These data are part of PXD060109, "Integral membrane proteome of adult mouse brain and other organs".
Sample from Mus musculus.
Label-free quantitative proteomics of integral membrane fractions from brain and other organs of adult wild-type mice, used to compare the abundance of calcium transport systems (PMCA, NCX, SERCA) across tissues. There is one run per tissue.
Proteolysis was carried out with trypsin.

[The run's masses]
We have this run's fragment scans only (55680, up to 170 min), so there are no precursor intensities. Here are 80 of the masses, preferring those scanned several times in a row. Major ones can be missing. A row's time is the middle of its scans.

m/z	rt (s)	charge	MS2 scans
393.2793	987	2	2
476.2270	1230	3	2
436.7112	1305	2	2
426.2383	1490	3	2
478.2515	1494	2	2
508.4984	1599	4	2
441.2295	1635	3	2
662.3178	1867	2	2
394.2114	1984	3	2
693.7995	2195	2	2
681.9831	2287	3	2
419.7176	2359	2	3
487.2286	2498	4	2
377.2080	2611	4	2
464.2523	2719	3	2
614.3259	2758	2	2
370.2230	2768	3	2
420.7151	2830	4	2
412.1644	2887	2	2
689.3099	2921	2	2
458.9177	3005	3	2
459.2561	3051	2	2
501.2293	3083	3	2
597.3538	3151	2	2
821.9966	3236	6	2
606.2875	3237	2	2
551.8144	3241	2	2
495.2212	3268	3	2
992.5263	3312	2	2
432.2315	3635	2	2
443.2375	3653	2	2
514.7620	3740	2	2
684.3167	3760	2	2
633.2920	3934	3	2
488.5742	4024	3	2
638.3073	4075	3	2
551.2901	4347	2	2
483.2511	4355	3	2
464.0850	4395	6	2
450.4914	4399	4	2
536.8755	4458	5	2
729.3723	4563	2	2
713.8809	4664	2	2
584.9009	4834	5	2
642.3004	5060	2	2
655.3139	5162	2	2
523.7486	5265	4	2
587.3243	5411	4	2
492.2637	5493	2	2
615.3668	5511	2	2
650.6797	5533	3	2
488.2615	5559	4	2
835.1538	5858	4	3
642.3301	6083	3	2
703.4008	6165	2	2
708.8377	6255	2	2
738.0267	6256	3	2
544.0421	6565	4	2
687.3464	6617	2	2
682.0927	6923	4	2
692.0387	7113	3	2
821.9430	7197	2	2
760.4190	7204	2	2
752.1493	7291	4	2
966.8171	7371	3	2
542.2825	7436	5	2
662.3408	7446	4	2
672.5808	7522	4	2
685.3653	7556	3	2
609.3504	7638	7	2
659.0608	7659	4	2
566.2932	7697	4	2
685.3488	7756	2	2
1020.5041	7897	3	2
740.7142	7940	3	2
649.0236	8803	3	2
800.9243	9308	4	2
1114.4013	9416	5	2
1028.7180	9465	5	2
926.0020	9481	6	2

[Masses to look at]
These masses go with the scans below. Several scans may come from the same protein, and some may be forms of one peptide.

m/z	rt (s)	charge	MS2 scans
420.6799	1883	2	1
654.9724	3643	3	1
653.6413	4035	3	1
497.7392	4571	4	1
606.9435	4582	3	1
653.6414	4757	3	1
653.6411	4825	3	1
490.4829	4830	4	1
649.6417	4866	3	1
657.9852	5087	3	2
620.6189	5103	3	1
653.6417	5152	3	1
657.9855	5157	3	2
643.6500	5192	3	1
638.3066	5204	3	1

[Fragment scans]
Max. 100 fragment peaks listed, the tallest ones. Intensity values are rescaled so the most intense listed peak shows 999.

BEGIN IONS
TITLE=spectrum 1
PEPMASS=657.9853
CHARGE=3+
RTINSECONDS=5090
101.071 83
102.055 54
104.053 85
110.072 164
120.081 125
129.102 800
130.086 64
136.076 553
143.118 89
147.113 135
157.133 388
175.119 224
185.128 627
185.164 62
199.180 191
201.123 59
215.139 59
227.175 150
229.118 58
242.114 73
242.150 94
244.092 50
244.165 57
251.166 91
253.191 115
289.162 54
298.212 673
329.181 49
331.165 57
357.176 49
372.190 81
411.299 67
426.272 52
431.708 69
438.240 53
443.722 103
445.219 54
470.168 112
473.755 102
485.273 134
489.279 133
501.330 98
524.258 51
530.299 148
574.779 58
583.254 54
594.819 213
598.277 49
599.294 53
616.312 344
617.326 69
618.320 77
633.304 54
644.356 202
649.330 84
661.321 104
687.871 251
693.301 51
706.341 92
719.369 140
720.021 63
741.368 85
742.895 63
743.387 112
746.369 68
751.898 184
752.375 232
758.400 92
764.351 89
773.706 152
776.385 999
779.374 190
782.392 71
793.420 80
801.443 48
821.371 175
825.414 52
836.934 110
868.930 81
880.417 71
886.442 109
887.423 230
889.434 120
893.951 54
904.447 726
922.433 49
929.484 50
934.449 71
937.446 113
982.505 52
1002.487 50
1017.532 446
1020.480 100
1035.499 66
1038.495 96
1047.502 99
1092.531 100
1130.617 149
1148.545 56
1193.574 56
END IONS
Proposed sequence: KGADIMYTGTLD(+57.02)C(+57.02)WRK, probability 0.70
Protein: ADP/ATP translocase 1 (Slc25a4, P48962), if the peptide is right
Explained peaks: Imm-M 104.053 | b3-H2O++ 120.081 | y1-H2O+ 129.102 | y1-NH3+ 130.086 | Imm-Y 136.076 | y1+ 147.113 | b4+ 372.190 | b8-H2O++ 431.708 | b5+ 485.273 | b6-NH3+ 599.294 | b6+ 616.312 | y4+ 649.330 | b7+ 779.374 | y5+ 821.371 | b8+ 880.417 | y15++ 922.433 | y6+ 934.449 | b9+ 937.446 | b10-H2O+ 1020.480 | y7+ 1035.499 | b10+ 1038.495 | y8+ 1092.531 | y9+ 1193.574

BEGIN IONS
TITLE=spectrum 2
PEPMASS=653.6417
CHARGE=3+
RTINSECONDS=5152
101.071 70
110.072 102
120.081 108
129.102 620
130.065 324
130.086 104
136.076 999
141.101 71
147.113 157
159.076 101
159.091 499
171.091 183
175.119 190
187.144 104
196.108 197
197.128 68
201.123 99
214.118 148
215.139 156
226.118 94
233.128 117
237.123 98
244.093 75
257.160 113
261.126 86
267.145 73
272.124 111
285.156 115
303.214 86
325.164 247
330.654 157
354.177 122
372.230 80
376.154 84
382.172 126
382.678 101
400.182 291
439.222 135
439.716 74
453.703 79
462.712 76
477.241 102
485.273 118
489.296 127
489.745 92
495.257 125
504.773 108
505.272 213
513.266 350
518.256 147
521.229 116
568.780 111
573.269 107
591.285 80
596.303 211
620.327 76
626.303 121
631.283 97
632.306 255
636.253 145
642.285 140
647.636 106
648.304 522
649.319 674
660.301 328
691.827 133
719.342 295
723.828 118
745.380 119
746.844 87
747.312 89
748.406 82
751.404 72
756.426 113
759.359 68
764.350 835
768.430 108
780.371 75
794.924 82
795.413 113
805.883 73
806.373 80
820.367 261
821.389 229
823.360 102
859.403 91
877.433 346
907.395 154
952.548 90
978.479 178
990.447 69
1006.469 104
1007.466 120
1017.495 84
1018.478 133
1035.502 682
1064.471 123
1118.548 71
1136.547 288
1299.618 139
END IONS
Proposed sequence: (+27.99)-KGADIM(+15.99)YTGTLDC(+57.02)WRK, probability 0.90
Protein: ADP/ATP translocase 1 (Slc25a4, P48962)
Explained peaks: a1+ 129.102 | y1-NH3+ 130.086 | Imm-Y 136.076 | y1+ 147.113 | internal TG 159.076 | Imm-W 159.091 | internal TL-CO 187.144 | b2-H2O+ 196.108 | internal TL-H2O 197.128 | b2+ 214.118 | internal TL 215.139 | internal GAD 244.093 | a3+ 257.160 | internal IM(+15.99) 261.126 | b3-H2O+ 267.145 | b3+ 285.156 | y2+ 303.214 | y4++ 325.164 | b6++ 330.654 | internal DIM(+15.99) 376.154 | b4-H2O+ 382.172 | y5++ 382.678 | b4+ 400.182 | y6++ 439.222 | b8-H2O++ 453.703 | b8++ 462.712 | a5+ 485.273 | y3+ 489.296 | y7++ 489.745 | b5-H2O+ 495.257 | b5+ 513.266 | y8++ 518.256 | y9++ 568.780 | b6-CH4SO+ 596.303 | a6+ 632.306 | b6-H2O+ 642.285 | p-H2O+++ 647.636 | y4+ 649.319 | b6+ 660.301 | y11-CH4SO++ 691.827 | y11++ 723.828 | y5+ 764.350 | y12++ 780.371 | b7+ 823.360 | y6+ 877.433 | y7+ 978.479 | y8-H2O+ 1017.495 | y8-NH3+ 1018.478 | y8+ 1035.502 | b10-H2O+ 1064.471 | y9-H2O+ 1118.548 | y9+ 1136.547 | y10+ 1299.618

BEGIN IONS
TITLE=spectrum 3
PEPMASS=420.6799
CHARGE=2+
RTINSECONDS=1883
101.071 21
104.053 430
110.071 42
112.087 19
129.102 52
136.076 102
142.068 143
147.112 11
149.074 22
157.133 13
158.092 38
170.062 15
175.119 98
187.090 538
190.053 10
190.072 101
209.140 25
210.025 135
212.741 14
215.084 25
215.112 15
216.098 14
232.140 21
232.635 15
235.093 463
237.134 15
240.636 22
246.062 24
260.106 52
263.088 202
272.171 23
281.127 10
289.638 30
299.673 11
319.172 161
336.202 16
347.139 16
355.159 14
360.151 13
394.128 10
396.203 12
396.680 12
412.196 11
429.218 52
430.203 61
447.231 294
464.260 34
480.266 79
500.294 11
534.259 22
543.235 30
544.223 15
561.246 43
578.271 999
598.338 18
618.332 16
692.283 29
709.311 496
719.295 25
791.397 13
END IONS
Proposed sequence: MMMQSGR, probability 0.99
Protein: ADP/ATP translocase 1 (Slc25a4, P48962) (or a close relative)
Explained peaks: Imm-Q 101.071 | Imm-M 104.053 | Imm-R-NH3 112.087 | y1-NH3+ 158.092 | y1+ 175.119 | y2-NH3+ 215.112 | internal QS 216.098 | y2+ 232.140 | a2+ 235.093 | internal MQ 260.106 | b2+ 263.088 | y5-NH3++ 281.127 | y5++ 289.638 | y3+ 319.172 | internal MQS 347.139 | y6++ 355.159 | b3+ 394.128 | y4-H2O+ 429.218 | y4-NH3+ 430.203 | y4+ 447.231 | y5-NH3+ 561.246 | y5+ 578.271 | y6-NH3+ 692.283 | y6+ 709.311
Likely also present: HVVQPGYPAHR, charge 3, m/z 420.89; its peaks: b2+ 237.134 | b3+ 336.202 | b4+ 464.260 | y4+ 480.266 | b6+ 618.332

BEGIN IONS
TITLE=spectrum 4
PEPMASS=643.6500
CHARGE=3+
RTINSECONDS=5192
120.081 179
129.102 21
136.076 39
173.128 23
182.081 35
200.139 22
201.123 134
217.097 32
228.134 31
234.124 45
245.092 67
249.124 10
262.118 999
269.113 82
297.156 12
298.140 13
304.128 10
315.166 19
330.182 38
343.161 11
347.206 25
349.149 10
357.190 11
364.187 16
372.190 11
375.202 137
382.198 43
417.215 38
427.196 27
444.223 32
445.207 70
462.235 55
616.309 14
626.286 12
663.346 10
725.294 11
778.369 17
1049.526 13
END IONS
Proposed sequence: KGADIMYTGTLDC(+57.02)WR(+14.02)K, probability 0.35
Protein: ADP/ATP translocase 1 (Slc25a4, P48962), if the peptide is right
Explained peaks: b3-H2O++ 120.081 | y1-H2O+ 129.102 | Imm-Y 136.076 | b4+ 372.190 | b6+ 616.309 | y4+ 663.346 | y5+ 778.369 | y8+ 1049.526

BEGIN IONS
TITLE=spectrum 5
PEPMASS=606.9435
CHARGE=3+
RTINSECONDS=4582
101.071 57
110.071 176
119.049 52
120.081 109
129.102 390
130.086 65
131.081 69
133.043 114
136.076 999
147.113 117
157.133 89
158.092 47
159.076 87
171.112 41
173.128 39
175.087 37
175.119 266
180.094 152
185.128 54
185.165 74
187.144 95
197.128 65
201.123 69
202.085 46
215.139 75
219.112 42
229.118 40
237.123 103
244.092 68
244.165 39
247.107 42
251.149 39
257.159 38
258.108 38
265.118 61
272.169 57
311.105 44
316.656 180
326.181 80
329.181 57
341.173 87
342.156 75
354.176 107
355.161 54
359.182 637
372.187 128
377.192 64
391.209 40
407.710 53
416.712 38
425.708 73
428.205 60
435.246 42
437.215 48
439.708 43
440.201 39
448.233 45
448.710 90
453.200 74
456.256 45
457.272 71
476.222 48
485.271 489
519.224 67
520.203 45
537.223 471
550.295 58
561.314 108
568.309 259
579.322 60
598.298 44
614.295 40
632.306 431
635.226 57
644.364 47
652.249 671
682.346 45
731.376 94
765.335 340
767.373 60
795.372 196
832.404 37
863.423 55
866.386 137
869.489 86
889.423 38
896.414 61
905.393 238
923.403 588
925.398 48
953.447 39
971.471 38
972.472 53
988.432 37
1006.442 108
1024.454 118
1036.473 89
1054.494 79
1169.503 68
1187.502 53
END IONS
Proposed sequence: KGADIM(+15.99)YTGTLDC(+57.02)W(+15.99)R, probability 0.90
Protein: ADP/ATP translocase 1 (Slc25a4, P48962)
Explained peaks: b3-H2O++ 120.081 | internal TG-CO 131.081 | Imm-C(cam) 133.043 | Imm-Y 136.076 | y1-NH3+ 158.092 | internal TG 159.076 | y1+ 175.119 | internal TL-CO 187.144 | internal TL-H2O 197.128 | internal DI-CO 201.123 | internal TL 215.139 | internal DI 229.118 | internal YT-CO 237.123 | internal GAD 244.092 | internal YT-H2O 247.107 | b3+ 257.159 | internal YT 265.118 | internal M(+15.99)Y 311.105 | b6++ 316.656 | b4-H2O+ 354.176 | b4-NH3+ 355.161 | y2-H2O+ 359.182 | b4+ 372.187 | y2+ 377.192 | b8-H2O++ 439.708 | b8-NH3++ 440.201 | b8++ 448.710 | y7-H2O++ 453.200 | b5+ 485.271 | y3-NH3+ 520.203 | y3+ 537.223 | b6-CH4SO+ 568.309 | b6-H2O+ 614.295 | b6+ 632.306 | y4-NH3+ 635.226 | y4+ 652.249 | y5+ 765.335 | a7+ 767.373 | b7+ 795.372 | y6+ 866.386 | b8+ 896.414 | y7-H2O+ 905.393 | y7+ 923.403 | b9+ 953.447 | y8-H2O+ 1006.442 | y8+ 1024.454 | b10-H2O+ 1036.473 | b10+ 1054.494 | y9-H2O+ 1169.503 | y9+ 1187.502

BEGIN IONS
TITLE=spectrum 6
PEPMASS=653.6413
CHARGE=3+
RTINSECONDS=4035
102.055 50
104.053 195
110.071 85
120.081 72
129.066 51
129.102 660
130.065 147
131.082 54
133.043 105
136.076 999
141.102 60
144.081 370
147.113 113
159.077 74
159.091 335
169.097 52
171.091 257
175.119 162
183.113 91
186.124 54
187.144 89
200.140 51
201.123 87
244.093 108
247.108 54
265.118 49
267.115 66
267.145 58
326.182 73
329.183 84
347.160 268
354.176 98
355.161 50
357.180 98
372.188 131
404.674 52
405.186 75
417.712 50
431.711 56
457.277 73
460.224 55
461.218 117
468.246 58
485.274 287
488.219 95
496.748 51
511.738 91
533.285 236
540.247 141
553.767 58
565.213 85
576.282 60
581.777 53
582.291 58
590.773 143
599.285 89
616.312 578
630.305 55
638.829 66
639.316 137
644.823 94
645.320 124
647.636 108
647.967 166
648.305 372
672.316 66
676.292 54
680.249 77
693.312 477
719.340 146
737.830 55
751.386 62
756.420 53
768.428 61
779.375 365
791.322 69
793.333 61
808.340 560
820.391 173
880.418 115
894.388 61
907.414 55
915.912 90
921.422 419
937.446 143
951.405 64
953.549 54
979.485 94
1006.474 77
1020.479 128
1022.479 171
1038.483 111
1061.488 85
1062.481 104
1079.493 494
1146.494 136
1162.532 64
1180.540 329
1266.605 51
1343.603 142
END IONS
Proposed sequence: KGADIMYTGT(+27.99)LDC(+57.02)W(+15.99)RK, probability 0.40
Protein: ADP/ATP translocase 1 (Slc25a4, P48962), if the peptide is right
Explained peaks: Imm-M 104.053 | b3-H2O++ 120.081 | internal GA 129.066 | y1-H2O+ 129.102 | internal TG-CO 131.082 | Imm-C(cam) 133.043 | Imm-Y 136.076 | y1+ 147.113 | internal TG 159.077 | Imm-W 159.091 | b2-NH3+ 169.097 | b2+ 186.124 | internal GAD 244.093 | internal YT-H2O 247.108 | internal YT 265.118 | b4-H2O+ 354.176 | b4-NH3+ 355.161 | internal GADI 357.180 | b4+ 372.188 | b8-H2O++ 431.711 | a5+ 457.277 | b9-H2O++ 460.224 | b5-NH3+ 468.246 | b5+ 485.274 | y7++ 511.738 | y8++ 540.247 | b11-NH3++ 581.777 | y9++ 590.773 | b6-NH3+ 599.285 | b6+ 616.312 | p-H2O+++ 647.636 | p-NH3+++ 647.967 | p-NH3+++ isotope 648.305 | y11++ 737.830 | b7+ 779.375 | b8+ 880.418 | y15++ 915.912 | b9+ 937.446 | y7+ 1022.479 | y8-H2O+ 1061.488 | y8+ 1079.493 | y9+ 1180.540 | y10+ 1343.603

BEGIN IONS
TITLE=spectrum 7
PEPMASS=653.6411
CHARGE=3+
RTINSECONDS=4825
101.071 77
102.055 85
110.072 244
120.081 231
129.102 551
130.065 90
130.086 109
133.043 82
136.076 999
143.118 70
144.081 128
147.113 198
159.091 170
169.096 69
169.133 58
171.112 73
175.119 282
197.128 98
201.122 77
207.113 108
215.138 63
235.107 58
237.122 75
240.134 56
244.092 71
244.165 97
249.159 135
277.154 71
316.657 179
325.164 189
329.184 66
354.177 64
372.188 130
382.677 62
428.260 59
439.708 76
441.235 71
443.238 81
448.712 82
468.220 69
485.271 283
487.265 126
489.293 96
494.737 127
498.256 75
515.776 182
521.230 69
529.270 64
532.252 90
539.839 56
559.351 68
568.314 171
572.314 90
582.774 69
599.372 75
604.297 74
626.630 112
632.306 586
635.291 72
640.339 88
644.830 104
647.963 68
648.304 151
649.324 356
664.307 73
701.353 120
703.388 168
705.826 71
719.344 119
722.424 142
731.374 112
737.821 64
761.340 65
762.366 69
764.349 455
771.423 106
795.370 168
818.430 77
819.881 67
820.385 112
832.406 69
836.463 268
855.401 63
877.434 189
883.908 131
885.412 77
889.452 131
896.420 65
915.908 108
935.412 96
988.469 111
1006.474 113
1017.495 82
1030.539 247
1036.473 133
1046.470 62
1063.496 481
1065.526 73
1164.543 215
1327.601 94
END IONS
Same precursor as scan 2, but 5 min earlier. A modification may sit on another residue here, which would move the fragments between the two sites. The peaks in common include that scan's y1+, y3+, y4+, y4++, y5+, y5++ and y6+.
Proposed sequence: KGADIM(+15.99)YTGT(+27.99)LDC(+57.02)WRK, probability 0.90
Protein: ADP/ATP translocase 1 (Slc25a4, P48962)
Explained peaks: b3-H2O++ 120.081 | y1-H2O+ 129.102 | y1-NH3+ 130.086 | Imm-C(cam) 133.043 | Imm-Y 136.076 | y1+ 147.113 | Imm-W 159.091 | b2-NH3+ 169.096 | b3-NH3+ 240.134 | internal GAD 244.092 | b6++ 316.657 | y4++ 325.164 | b4-H2O+ 354.177 | b4+ 372.188 | y5++ 382.677 | b8-H2O++ 439.708 | b8++ 448.712 | b9-H2O++ 468.220 | b5+ 485.271 | y3+ 489.293 | y7-H2O++ 494.737 | y8++ 532.252 | y9++ 582.774 | b6+ 632.306 | p-NH3+++ 647.963 | y4+ 649.324 | y10++ 664.307 | y11-CH4SO++ 705.826 | b7-CH4SO+ 731.374 | y11++ 737.821 | y5+ 764.349 | b7+ 795.370 | y6+ 877.434 | y15-CH4SO++ 883.908 | b8+ 896.420 | y15++ 915.908 | y7-H2O+ 988.469 | y7+ 1006.474 | y8-NH3+ 1046.470 | y8+ 1063.496 | y9+ 1164.543 | y10+ 1327.601

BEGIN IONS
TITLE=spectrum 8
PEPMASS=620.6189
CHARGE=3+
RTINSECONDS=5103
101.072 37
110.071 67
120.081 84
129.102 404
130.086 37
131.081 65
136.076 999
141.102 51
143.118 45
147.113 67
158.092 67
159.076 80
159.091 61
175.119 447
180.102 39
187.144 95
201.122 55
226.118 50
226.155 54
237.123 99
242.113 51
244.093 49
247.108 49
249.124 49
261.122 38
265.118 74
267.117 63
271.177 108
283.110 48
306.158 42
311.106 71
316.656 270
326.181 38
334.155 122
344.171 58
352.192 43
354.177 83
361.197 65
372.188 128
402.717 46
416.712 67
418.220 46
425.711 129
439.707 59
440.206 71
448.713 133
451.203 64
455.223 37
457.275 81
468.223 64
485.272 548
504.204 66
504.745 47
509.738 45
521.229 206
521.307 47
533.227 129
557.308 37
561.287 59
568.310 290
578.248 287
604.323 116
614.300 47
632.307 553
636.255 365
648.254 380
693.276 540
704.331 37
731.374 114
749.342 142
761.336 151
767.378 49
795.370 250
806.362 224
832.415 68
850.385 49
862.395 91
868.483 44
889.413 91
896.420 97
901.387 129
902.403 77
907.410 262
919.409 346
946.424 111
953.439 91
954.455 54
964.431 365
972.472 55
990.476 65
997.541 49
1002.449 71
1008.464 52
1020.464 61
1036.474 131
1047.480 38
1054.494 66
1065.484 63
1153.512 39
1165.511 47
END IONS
Compared with scan 5, this peptide measures about 41.03 Da heavier. Recurring here: that scan's b6+, b6++, b7+, b8+, b8++, b9+, b10+ and y1+. Moved by the same mass: scan 5's y4+ to 693.276, y5+ to 806.362, y6+ to 907.410, y7+ to 964.431, y8+ to 1065.484.
Proposed sequence: KGADIM(+15.99)YTGTLD(+57.02)C(+57.02)WR, probability 0.75
Protein: ADP/ATP translocase 1 (Slc25a4, P48962), if the peptide is right
Explained peaks: b3-H2O++ 120.081 | internal TG-CO 131.081 | Imm-Y 136.076 | y1-NH3+ 158.092 | internal TG 159.076 | Imm-W 159.091 | y1+ 175.119 | internal YT-CO 237.123 | internal GAD 244.093 | internal YT-H2O 247.108 | internal YT 265.118 | internal M(+15.99)Y-CO 283.110 | internal M(+15.99)Y 311.106 | b6++ 316.656 | y2-NH3+ 344.171 | b4-H2O+ 354.177 | y2+ 361.197 | b4+ 372.188 | b8-H2O++ 439.707 | b8++ 448.713 | a5+ 457.275 | b9-H2O++ 468.223 | b5+ 485.272 | y3-NH3+ 504.204 | y3+ 521.229 | b6-CH4SO+ 568.310 | b6-H2O+ 614.300 | b6+ 632.307 | y4+ 693.276 | b7-CH4SO+ 731.374 | a7+ 767.378 | b7+ 795.370 | y5+ 806.362 | b8-CH4SO+ 832.415 | b8+ 896.420 | y6+ 907.410 | y7-H2O+ 946.424 | b9+ 953.439 | y7+ 964.431 | b10-H2O+ 1036.474 | b10+ 1054.494 | y8+ 1065.484

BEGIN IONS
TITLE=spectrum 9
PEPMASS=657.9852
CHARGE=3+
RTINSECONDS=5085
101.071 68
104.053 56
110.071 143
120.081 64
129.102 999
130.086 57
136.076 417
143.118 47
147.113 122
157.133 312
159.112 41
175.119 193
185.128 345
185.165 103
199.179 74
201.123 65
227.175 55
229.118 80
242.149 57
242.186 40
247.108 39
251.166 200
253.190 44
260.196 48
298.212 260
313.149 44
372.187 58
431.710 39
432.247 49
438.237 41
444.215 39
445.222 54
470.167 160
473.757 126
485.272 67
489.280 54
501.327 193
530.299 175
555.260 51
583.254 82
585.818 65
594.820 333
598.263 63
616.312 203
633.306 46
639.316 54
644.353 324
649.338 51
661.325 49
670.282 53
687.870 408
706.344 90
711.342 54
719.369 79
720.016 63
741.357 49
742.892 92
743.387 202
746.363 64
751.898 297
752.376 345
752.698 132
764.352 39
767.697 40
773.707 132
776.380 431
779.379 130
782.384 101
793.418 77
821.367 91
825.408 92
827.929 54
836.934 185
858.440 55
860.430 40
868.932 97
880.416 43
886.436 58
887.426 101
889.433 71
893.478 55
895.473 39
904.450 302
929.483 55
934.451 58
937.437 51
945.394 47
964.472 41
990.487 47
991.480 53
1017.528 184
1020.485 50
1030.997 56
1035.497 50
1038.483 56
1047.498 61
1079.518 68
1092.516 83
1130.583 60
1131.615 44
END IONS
Proposed sequence: KGADIMYTGTLD(+57.02)C(+57.02)WRK, probability 0.15 or KGADIMYTGTLDC(+57.02)WRK(+57.02), probability 0.10
Localization is not certain.
Protein: ADP/ATP translocase 1 (Slc25a4, P48962), if the peptide is right
Explained peaks (best match): Imm-M 104.053 | b3-H2O++ 120.081 | y1-H2O+ 129.102 | y1-NH3+ 130.086 | Imm-Y 136.076 | y1+ 147.113 | b4+ 372.187 | b8-H2O++ 431.710 | b5+ 485.272 | b6+ 616.312 | b7+ 779.379 | y5+ 821.367 | b8+ 880.416 | y6+ 934.451 | b9+ 937.437 | b10-H2O+ 1020.485 | y7+ 1035.497 | b10+ 1038.483 | y8+ 1092.516

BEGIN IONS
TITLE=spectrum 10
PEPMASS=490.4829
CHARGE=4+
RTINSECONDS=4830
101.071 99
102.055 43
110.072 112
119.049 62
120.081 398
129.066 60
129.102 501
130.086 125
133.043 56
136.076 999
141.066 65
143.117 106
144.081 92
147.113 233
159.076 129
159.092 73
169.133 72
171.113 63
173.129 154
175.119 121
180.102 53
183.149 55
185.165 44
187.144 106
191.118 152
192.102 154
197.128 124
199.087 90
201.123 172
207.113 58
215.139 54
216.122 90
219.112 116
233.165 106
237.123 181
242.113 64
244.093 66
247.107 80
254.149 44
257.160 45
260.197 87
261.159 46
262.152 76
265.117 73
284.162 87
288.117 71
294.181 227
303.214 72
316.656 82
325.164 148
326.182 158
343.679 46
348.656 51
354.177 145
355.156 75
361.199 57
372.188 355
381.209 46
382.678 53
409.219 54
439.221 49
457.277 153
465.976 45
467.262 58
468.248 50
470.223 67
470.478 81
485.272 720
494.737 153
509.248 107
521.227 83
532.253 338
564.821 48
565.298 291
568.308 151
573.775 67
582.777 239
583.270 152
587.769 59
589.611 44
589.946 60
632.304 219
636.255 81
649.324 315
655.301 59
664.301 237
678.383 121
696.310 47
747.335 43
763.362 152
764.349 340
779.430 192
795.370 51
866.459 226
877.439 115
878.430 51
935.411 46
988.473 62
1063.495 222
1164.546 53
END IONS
Same neutral mass as scan 2, in a different charge state, but 5 min earlier. A modification may sit on another residue here, which would move the fragments between the two sites. The peaks in common include scan 2's y1+, y2+, y4+, y4++, y5+, y5++, y6+ and y6++.
Proposed sequence: KGADIM(+15.99)YTGT(+27.99)LDC(+57.02)WRK, probability 0.90
Protein: ADP/ATP translocase 1 (Slc25a4, P48962)
Explained peaks: internal GA-CO 101.071 | b3-H2O++ 120.081 | internal GA 129.066 | y1-H2O+ 129.102 | y1-NH3+ 130.086 | Imm-C(cam) 133.043 | Imm-Y 136.076 | internal TG-H2O 141.066 | y1+ 147.113 | internal TG 159.076 | Imm-W 159.092 | internal YT-CO 237.123 | internal GAD 244.093 | internal YT-H2O 247.107 | b3+ 257.160 | internal YT 265.117 | internal TGT(+27.99) 288.117 | y2+ 303.214 | b6++ 316.656 | y4++ 325.164 | b4-H2O+ 354.177 | b4+ 372.188 | y5++ 382.678 | y6++ 439.221 | a5+ 457.277 | b5-H2O+ 467.262 | b5-NH3+ 468.248 | b5+ 485.272 | y7-H2O++ 494.737 | y8++ 532.253 | b6-CH4SO+ 568.308 | y9-H2O++ 573.775 | y9++ 582.777 | b6+ 632.304 | y4+ 649.324 | y10-H2O++ 655.301 | y10++ 664.301 | y5+ 764.349 | b7+ 795.370 | y6+ 877.439 | y7-H2O+ 988.473 | y8+ 1063.495 | y9+ 1164.546

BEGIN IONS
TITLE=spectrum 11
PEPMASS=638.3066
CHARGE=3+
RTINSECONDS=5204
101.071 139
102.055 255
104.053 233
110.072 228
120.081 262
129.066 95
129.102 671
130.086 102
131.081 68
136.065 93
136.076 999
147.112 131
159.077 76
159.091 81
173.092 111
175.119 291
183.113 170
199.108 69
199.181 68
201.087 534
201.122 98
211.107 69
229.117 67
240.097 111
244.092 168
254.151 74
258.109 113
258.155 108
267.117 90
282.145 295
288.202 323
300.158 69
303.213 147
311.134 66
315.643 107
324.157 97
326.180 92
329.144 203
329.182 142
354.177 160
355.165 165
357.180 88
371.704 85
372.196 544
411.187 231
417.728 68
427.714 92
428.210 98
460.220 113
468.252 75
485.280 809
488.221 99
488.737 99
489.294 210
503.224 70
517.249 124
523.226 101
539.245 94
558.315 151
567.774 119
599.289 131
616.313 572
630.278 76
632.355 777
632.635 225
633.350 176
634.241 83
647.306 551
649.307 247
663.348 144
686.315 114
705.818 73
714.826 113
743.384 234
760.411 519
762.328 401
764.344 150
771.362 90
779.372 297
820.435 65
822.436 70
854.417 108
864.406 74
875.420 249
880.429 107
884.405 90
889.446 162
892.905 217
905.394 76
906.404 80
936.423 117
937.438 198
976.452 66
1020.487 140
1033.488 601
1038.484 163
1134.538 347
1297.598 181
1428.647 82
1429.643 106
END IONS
Relative to scan 7, this peptide measures about 46.00 Da lighter. Recurring here: that scan's b5+ and y1+. Moved by the same mass, divided by the ion's charge: scan 7's y11++ to 714.826, y15++ to 892.905.
Proposed sequence: KGADIMYT(-18.01)GTLDC(+57.02)W(+15.99)RK, probability 0.90
Protein: ADP/ATP translocase 1 (Slc25a4, P48962)
Explained peaks: internal GA-CO 101.071 | Imm-M 104.053 | b3-H2O++ 120.081 | internal GA 129.066 | y1-H2O+ 129.102 | y1-NH3+ 130.086 | internal GT-CO 131.081 | Imm-Y 136.076 | y1+ 147.112 | internal GT 159.077 | Imm-W 159.091 | internal DI-CO 201.122 | internal DI 229.117 | internal GAD 244.092 | internal ADI 300.158 | y2+ 303.213 | b4-H2O+ 354.177 | b4-NH3+ 355.165 | internal GADI 357.180 | b9++ 460.220 | b5-NH3+ 468.252 | b5+ 485.280 | y7-H2O++ 488.737 | y8-H2O++ 517.249 | internal DIMY 523.226 | y9++ 567.774 | b6-NH3+ 599.289 | b6+ 616.313 | p-NH3+++ 632.635 | internal DC(+57.02)W(+15.99)R 634.241 | y4-H2O+ 647.306 | y10++ 649.307 | y11-H2O++ 705.818 | y11++ 714.826 | y5-H2O+ 762.328 | y12++ 771.362 | b7+ 779.372 | y14++ 864.406 | y6-H2O+ 875.420 | y15-NH3++ 884.405 | y15++ 892.905 | y7-H2O+ 976.452 | b10+ 1020.487 | y8-H2O+ 1033.488 | y9+ 1134.538 | y10+ 1297.598 | y11+ 1428.647 | y11+ isotope 1429.643

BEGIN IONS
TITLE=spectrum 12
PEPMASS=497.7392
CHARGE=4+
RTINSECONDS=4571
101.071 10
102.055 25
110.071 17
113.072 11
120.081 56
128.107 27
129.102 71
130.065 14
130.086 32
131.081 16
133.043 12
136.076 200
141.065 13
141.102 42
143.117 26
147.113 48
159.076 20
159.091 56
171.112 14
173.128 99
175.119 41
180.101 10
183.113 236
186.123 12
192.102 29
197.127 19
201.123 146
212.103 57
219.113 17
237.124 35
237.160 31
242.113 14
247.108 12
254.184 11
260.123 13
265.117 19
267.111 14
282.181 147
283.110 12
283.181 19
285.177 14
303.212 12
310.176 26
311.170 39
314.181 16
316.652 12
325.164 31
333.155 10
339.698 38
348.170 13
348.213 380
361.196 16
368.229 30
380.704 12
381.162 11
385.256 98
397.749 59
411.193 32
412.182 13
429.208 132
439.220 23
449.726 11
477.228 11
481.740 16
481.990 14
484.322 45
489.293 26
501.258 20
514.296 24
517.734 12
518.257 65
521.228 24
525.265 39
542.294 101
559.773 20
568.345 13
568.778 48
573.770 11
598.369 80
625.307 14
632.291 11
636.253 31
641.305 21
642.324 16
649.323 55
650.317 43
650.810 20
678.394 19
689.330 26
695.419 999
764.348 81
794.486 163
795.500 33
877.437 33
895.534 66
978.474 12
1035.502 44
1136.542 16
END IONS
Proposed sequence: K(+57.02)GADIM(+15.99)YTGTLDC(+57.02)WRK, probability 0.45 or (+57.02)-KGADIM(+15.99)YTGTLDC(+57.02)WRK, probability 0.30
Localization is not certain.
Protein: ADP/ATP translocase 1 (Slc25a4, P48962), if the peptide is right
Explained peaks (best match): b2-H2O++ 113.072 | y1-H2O+ 129.102 | y1-NH3+ 130.086 | Imm-C(cam) 133.043 | Imm-Y 136.076 | y1+ 147.113 | Imm-W 159.091 | internal TGT-H2O 242.113 | internal TGT 260.123 | y2+ 303.212 | b3+ 314.181 | y4-NH3++ 316.652 | y4++ 325.164 | b4-H2O+ 411.193 | b4-NH3+ 412.182 | b4+ 429.208 | y6++ 439.220 | b8++ 477.228 | p-CH4SO++++ 481.740 | p-CH4SO++++ isotope 481.990 | y3+ 489.293 | a5+ 514.296 | y8++ 518.257 | b5-NH3+ 525.265 | b5+ 542.294 | y9-H2O++ 559.773 | y9++ 568.778 | y4-NH3+ 632.291 | y10-H2O++ 641.305 | y4+ 649.323 | y10++ 650.317 | b6+ 689.330 | y5+ 764.348 | y6+ 877.437 | y7+ 978.474 | y8+ 1035.502 | y9+ 1136.542

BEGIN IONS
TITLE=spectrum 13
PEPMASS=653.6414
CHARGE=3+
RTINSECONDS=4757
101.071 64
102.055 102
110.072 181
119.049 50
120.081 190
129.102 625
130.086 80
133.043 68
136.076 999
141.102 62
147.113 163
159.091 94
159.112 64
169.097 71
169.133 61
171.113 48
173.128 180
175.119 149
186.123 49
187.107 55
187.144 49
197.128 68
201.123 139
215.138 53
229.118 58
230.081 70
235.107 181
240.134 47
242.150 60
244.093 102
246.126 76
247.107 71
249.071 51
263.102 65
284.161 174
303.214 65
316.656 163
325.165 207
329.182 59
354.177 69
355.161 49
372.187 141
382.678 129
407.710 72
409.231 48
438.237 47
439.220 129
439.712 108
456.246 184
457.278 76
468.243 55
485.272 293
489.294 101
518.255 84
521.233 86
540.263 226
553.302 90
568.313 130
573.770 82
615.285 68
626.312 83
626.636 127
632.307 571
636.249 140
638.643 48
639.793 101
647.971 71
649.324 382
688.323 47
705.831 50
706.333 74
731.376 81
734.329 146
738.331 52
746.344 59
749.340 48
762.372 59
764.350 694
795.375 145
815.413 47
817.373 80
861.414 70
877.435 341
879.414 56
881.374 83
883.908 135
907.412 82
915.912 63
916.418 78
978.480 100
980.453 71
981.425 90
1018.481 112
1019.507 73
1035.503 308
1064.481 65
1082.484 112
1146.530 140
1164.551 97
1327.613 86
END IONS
Same neutral mass as scan 10, in a different charge state. A modification may sit on another residue here, which would move the fragments between the two sites. Shared peaks include that scan's y2+, y4+, y4++, y5+, y5++, y6+, y6++ and y9+.
Proposed sequence: KGADIM(+15.99)YT(+27.99)GTLDC(+57.02)WRK, probability 0.90
Protein: ADP/ATP translocase 1 (Slc25a4, P48962)
Explained peaks: b3-H2O++ 120.081 | y1-H2O+ 129.102 | y1-NH3+ 130.086 | Imm-C(cam) 133.043 | Imm-Y 136.076 | y1+ 147.113 | Imm-W 159.091 | b2-NH3+ 169.097 | b2+ 186.123 | internal TL-CO 187.144 | internal TL-H2O 197.128 | internal DI-CO 201.123 | internal TL 215.138 | internal DI 229.118 | b3-NH3+ 240.134 | internal GAD 244.093 | y2+ 303.214 | b6++ 316.656 | y4++ 325.165 | b4-H2O+ 354.177 | b4-NH3+ 355.161 | b4+ 372.187 | y5++ 382.678 | y6++ 439.220 | a5+ 457.278 | b5-NH3+ 468.243 | b5+ 485.272 | y3+ 489.294 | y8++ 518.255 | y9-H2O++ 573.770 | b6-NH3+ 615.285 | b6+ 632.307 | p-NH3+++ 647.971 | y4+ 649.324 | b7-CH4SO+ 731.376 | y5-H2O+ 746.344 | y5+ 764.350 | b7+ 795.375 | y6+ 877.435 | y15-CH4SO++ 883.908 | y15++ 915.912 | y15++ isotope 916.418 | y7+ 978.480 | b9+ 981.425 | y8-NH3+ 1018.481 | y8+ 1035.503 | b10-H2O+ 1064.481 | b10+ 1082.484 | y9-H2O+ 1146.530 | y9+ 1164.551 | y10+ 1327.613

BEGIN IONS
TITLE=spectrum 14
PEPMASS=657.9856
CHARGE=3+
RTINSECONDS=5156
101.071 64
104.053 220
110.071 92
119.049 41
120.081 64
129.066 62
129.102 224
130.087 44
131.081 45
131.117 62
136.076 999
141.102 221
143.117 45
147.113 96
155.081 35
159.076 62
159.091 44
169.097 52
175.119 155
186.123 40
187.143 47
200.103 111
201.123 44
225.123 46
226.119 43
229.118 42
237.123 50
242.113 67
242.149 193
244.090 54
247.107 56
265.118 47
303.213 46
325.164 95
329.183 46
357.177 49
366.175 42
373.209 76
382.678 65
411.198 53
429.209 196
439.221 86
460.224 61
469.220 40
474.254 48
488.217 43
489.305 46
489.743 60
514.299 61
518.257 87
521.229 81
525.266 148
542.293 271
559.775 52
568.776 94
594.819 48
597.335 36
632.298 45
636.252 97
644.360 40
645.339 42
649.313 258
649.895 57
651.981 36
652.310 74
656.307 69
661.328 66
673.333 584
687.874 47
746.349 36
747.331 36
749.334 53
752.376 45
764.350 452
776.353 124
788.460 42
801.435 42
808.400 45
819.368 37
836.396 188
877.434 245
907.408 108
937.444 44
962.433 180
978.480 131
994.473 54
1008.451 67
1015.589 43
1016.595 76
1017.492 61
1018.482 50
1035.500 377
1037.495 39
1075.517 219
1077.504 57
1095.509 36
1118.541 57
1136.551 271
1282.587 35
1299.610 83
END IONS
Proposed sequence: (+57.02)-KGADIMYTGTLDC(+57.02)WRK, probability 0.40 or K(+57.02)GADIMYTGTLDC(+57.02)WRK, probability 0.30
Localization is not certain.
Protein: ADP/ATP translocase 1 (Slc25a4, P48962), if the peptide is right
Explained peaks (best match): internal GA-CO 101.071 | Imm-M 104.053 | internal GA 129.066 | y1-H2O+ 129.102 | y1-NH3+ 130.087 | internal TG-CO 131.081 | Imm-Y 136.076 | y1+ 147.113 | internal TG 159.076 | Imm-W 159.091 | b1+ 186.123 | internal DI-CO 201.123 | b2-NH3+ 226.119 | internal DI 229.118 | internal YT-CO 237.123 | internal GAD 244.090 | internal YT-H2O 247.107 | internal YT 265.118 | y2+ 303.213 | y4++ 325.164 | internal GADI 357.177 | internal TGTL 373.209 | y5++ 382.678 | b4-H2O+ 411.198 | b4+ 429.209 | y6++ 439.221 | b8-H2O++ 460.224 | b8++ 469.220 | y7++ 489.743 | a5+ 514.299 | y8++ 518.257 | b5-NH3+ 525.266 | b5+ 542.293 | y9-H2O++ 559.775 | y9++ 568.776 | y4-NH3+ 632.298 | a6+ 645.339 | p-H2O+++ 651.981 | p-NH3+++ 652.310 | b6-NH3+ 656.307 | b6+ 673.333 | y5-NH3+ 747.331 | y5+ 764.350 | a7+ 808.400 | b7-NH3+ 819.368 | b7+ 836.396 | y6+ 877.434 | b8+ 937.444 | y7+ 978.480 | b9+ 994.473 | y8-H2O+ 1017.492 | y8-NH3+ 1018.482 | y8+ 1035.500 | b10-H2O+ 1077.504 | b10+ 1095.509 | y9-H2O+ 1118.541 | y9+ 1136.551 | y10-NH3+ 1282.587 | y10+ 1299.610

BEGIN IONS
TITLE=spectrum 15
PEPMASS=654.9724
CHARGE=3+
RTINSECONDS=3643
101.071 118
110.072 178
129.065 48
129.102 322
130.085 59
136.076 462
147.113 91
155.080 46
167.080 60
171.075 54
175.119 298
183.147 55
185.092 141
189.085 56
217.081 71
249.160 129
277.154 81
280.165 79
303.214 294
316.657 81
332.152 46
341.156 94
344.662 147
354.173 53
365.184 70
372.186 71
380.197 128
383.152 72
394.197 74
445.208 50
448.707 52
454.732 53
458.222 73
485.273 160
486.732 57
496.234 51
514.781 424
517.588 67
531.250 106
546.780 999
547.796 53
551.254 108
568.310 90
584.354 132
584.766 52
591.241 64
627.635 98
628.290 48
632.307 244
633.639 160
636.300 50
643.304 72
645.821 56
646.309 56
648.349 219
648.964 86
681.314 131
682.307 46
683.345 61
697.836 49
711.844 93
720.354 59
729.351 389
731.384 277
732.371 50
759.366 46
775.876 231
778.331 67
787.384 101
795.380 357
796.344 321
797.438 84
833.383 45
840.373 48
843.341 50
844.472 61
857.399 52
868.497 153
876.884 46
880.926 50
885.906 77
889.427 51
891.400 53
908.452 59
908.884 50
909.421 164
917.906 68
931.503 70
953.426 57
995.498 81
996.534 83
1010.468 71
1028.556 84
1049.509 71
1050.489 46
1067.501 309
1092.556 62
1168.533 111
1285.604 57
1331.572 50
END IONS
Against scan 10, this peptide measures about 3.99 Da heavier. Shared peaks include scan 10's b4+, b5+, b6+, b6++, b7+, y1+ and y2+. Shifted by that mass, divided by the ion's charge: scan 10's y8+ to 1067.501, y9+ to 1168.533, y9++ to 584.766.
Proposed sequence: KGADIM(+15.99)YTGTLDC(+57.02)W(+31.99)RK, probability 0.90
Protein: ADP/ATP translocase 1 (Slc25a4, P48962)
Explained peaks: y1-H2O+ 129.102 | y1-NH3+ 130.085 | Imm-Y 136.076 | y1+ 147.113 | y2+ 303.214 | b6++ 316.657 | y4++ 341.156 | b4-H2O+ 354.173 | b4+ 372.186 | b8++ 448.707 | b5+ 485.273 | b6-CH4SO+ 568.310 | y9++ 584.766 | b6+ 632.307 | p-CH4SO+++ 633.639 | p-H2O+++ 648.964 | y4+ 681.314 | b7-NH3+ 778.331 | b7+ 795.380 | y5+ 796.344 | y15-CH4SO++ 885.906 | y6-H2O+ 891.400 | y6+ 909.421 | y15++ 917.906 | b9+ 953.426 | y7+ 1010.468 | y8+ 1067.501 | y9+ 1168.533

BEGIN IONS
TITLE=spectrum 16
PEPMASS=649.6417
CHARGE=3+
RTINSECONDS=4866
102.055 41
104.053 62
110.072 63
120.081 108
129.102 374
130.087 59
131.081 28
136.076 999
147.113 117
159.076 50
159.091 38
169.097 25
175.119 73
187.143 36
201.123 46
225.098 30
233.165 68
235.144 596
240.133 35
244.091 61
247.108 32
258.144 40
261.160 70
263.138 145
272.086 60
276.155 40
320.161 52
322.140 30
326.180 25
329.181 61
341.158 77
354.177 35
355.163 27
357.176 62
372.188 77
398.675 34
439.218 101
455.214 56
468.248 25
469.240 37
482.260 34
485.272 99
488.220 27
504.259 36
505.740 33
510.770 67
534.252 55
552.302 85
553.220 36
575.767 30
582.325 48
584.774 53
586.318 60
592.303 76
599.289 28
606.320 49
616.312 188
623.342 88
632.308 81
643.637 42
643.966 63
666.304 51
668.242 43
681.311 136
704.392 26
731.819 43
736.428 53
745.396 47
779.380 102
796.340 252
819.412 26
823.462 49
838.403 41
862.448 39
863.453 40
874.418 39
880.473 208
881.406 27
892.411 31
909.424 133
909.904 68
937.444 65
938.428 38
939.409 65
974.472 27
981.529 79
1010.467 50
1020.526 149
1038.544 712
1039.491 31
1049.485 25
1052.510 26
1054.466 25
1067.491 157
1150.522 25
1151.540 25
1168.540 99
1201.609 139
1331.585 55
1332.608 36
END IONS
Against scan 15, this peptide measures about 15.99 Da lighter. Recurring here: that scan's y4+, y4++, y5+, y6+, y7+, y8+, y9+ and y9++. Shifted by that mass, divided by the ion's charge: that scan's b6+ to 616.312, b7+ to 779.380, b9+ to 937.444, y15++ to 909.904.
Proposed sequence: KGADIMYTGTLDC(+57.02)W(+31.99)RK, probability 0.90
Protein: ADP/ATP translocase 1 (Slc25a4, P48962)
Explained peaks: Imm-M 104.053 | b3-H2O++ 120.081 | y1-H2O+ 129.102 | y1-NH3+ 130.087 | internal TG-CO 131.081 | Imm-Y 136.076 | y1+ 147.113 | internal TG 159.076 | Imm-W 159.091 | b2-NH3+ 169.097 | b3-NH3+ 240.133 | internal GAD 244.091 | internal YTG 322.140 | y4++ 341.158 | b4-H2O+ 354.177 | b4-NH3+ 355.163 | internal GADI 357.176 | b4+ 372.188 | y5++ 398.675 | y6++ 455.214 | b5-NH3+ 468.248 | b5+ 485.272 | y3-NH3+ 504.259 | y7++ 505.740 | y8++ 534.252 | y9-H2O++ 575.767 | y9++ 584.774 | b6-NH3+ 599.289 | b6+ 616.312 | p-H2O+++ 643.637 | p-NH3+++ 643.966 | y10++ 666.304 | y4+ 681.311 | y11++ 731.819 | b7+ 779.380 | y5+ 796.340 | y14++ 881.406 | y6+ 909.424 | y15++ 909.904 | b9+ 937.444 | y7+ 1010.467 | y8-H2O+ 1049.485 | y8+ 1067.491 | y9-H2O+ 1150.522 | y9+ 1168.540 | y10+ 1331.585

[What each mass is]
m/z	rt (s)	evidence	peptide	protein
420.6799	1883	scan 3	MMMQSGR	Slc25a4 (or a close relative)
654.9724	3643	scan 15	KGADIM(+15.99)YTGTLDC(+57.02)W(+31.99)RK	Slc25a4
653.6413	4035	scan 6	KGADIMYTGT(+27.99)LDC(+57.02)W(+15.99)RK (only a guess)	Slc25a4, if the peptide is right
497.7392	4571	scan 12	K(+57.02)GADIM(+15.99)YTGTLDC(+57.02)WRK (only a guess)	Slc25a4, if the peptide is right
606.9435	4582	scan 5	KGADIM(+15.99)YTGTLDC(+57.02)W(+15.99)R	Slc25a4
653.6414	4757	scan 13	KGADIM(+15.99)YT(+27.99)GTLDC(+57.02)WRK	Slc25a4
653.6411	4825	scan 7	KGADIM(+15.99)YTGT(+27.99)LDC(+57.02)WRK	Slc25a4
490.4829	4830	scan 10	KGADIM(+15.99)YTGT(+27.99)LDC(+57.02)WRK	Slc25a4
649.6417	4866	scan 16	KGADIMYTGTLDC(+57.02)W(+31.99)RK	Slc25a4
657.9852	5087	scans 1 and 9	KGADIMYTGTLD(+57.02)C(+57.02)WRK (uncertain)	Slc25a4, if the peptide is right
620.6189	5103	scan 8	KGADIM(+15.99)YTGTLD(+57.02)C(+57.02)WR (uncertain)	Slc25a4, if the peptide is right
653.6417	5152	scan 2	(+27.99)-KGADIM(+15.99)YTGTLDC(+57.02)WRK	Slc25a4
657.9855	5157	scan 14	(+57.02)-KGADIMYTGTLDC(+57.02)WRK (only a guess)	Slc25a4, if the peptide is right
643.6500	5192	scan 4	KGADIMYTGTLDC(+57.02)WR(+14.02)K (only a guess)	Slc25a4, if the peptide is right
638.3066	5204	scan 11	KGADIMYT(-18.01)GTLDC(+57.02)W(+15.99)RK	Slc25a4

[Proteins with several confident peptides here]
- Scans 2, 3, 5, 7, 10, 11, 13, 15 and 16: 3 peptides of ADP/ATP translocase 1 (Slc25a4, P48962). These scans cover residues 238-260 of its 298 residues. 1 of the peptides could also come from a close relative. Scans 1, 4, 6, 8, 9, 12 and 14 may belong here too.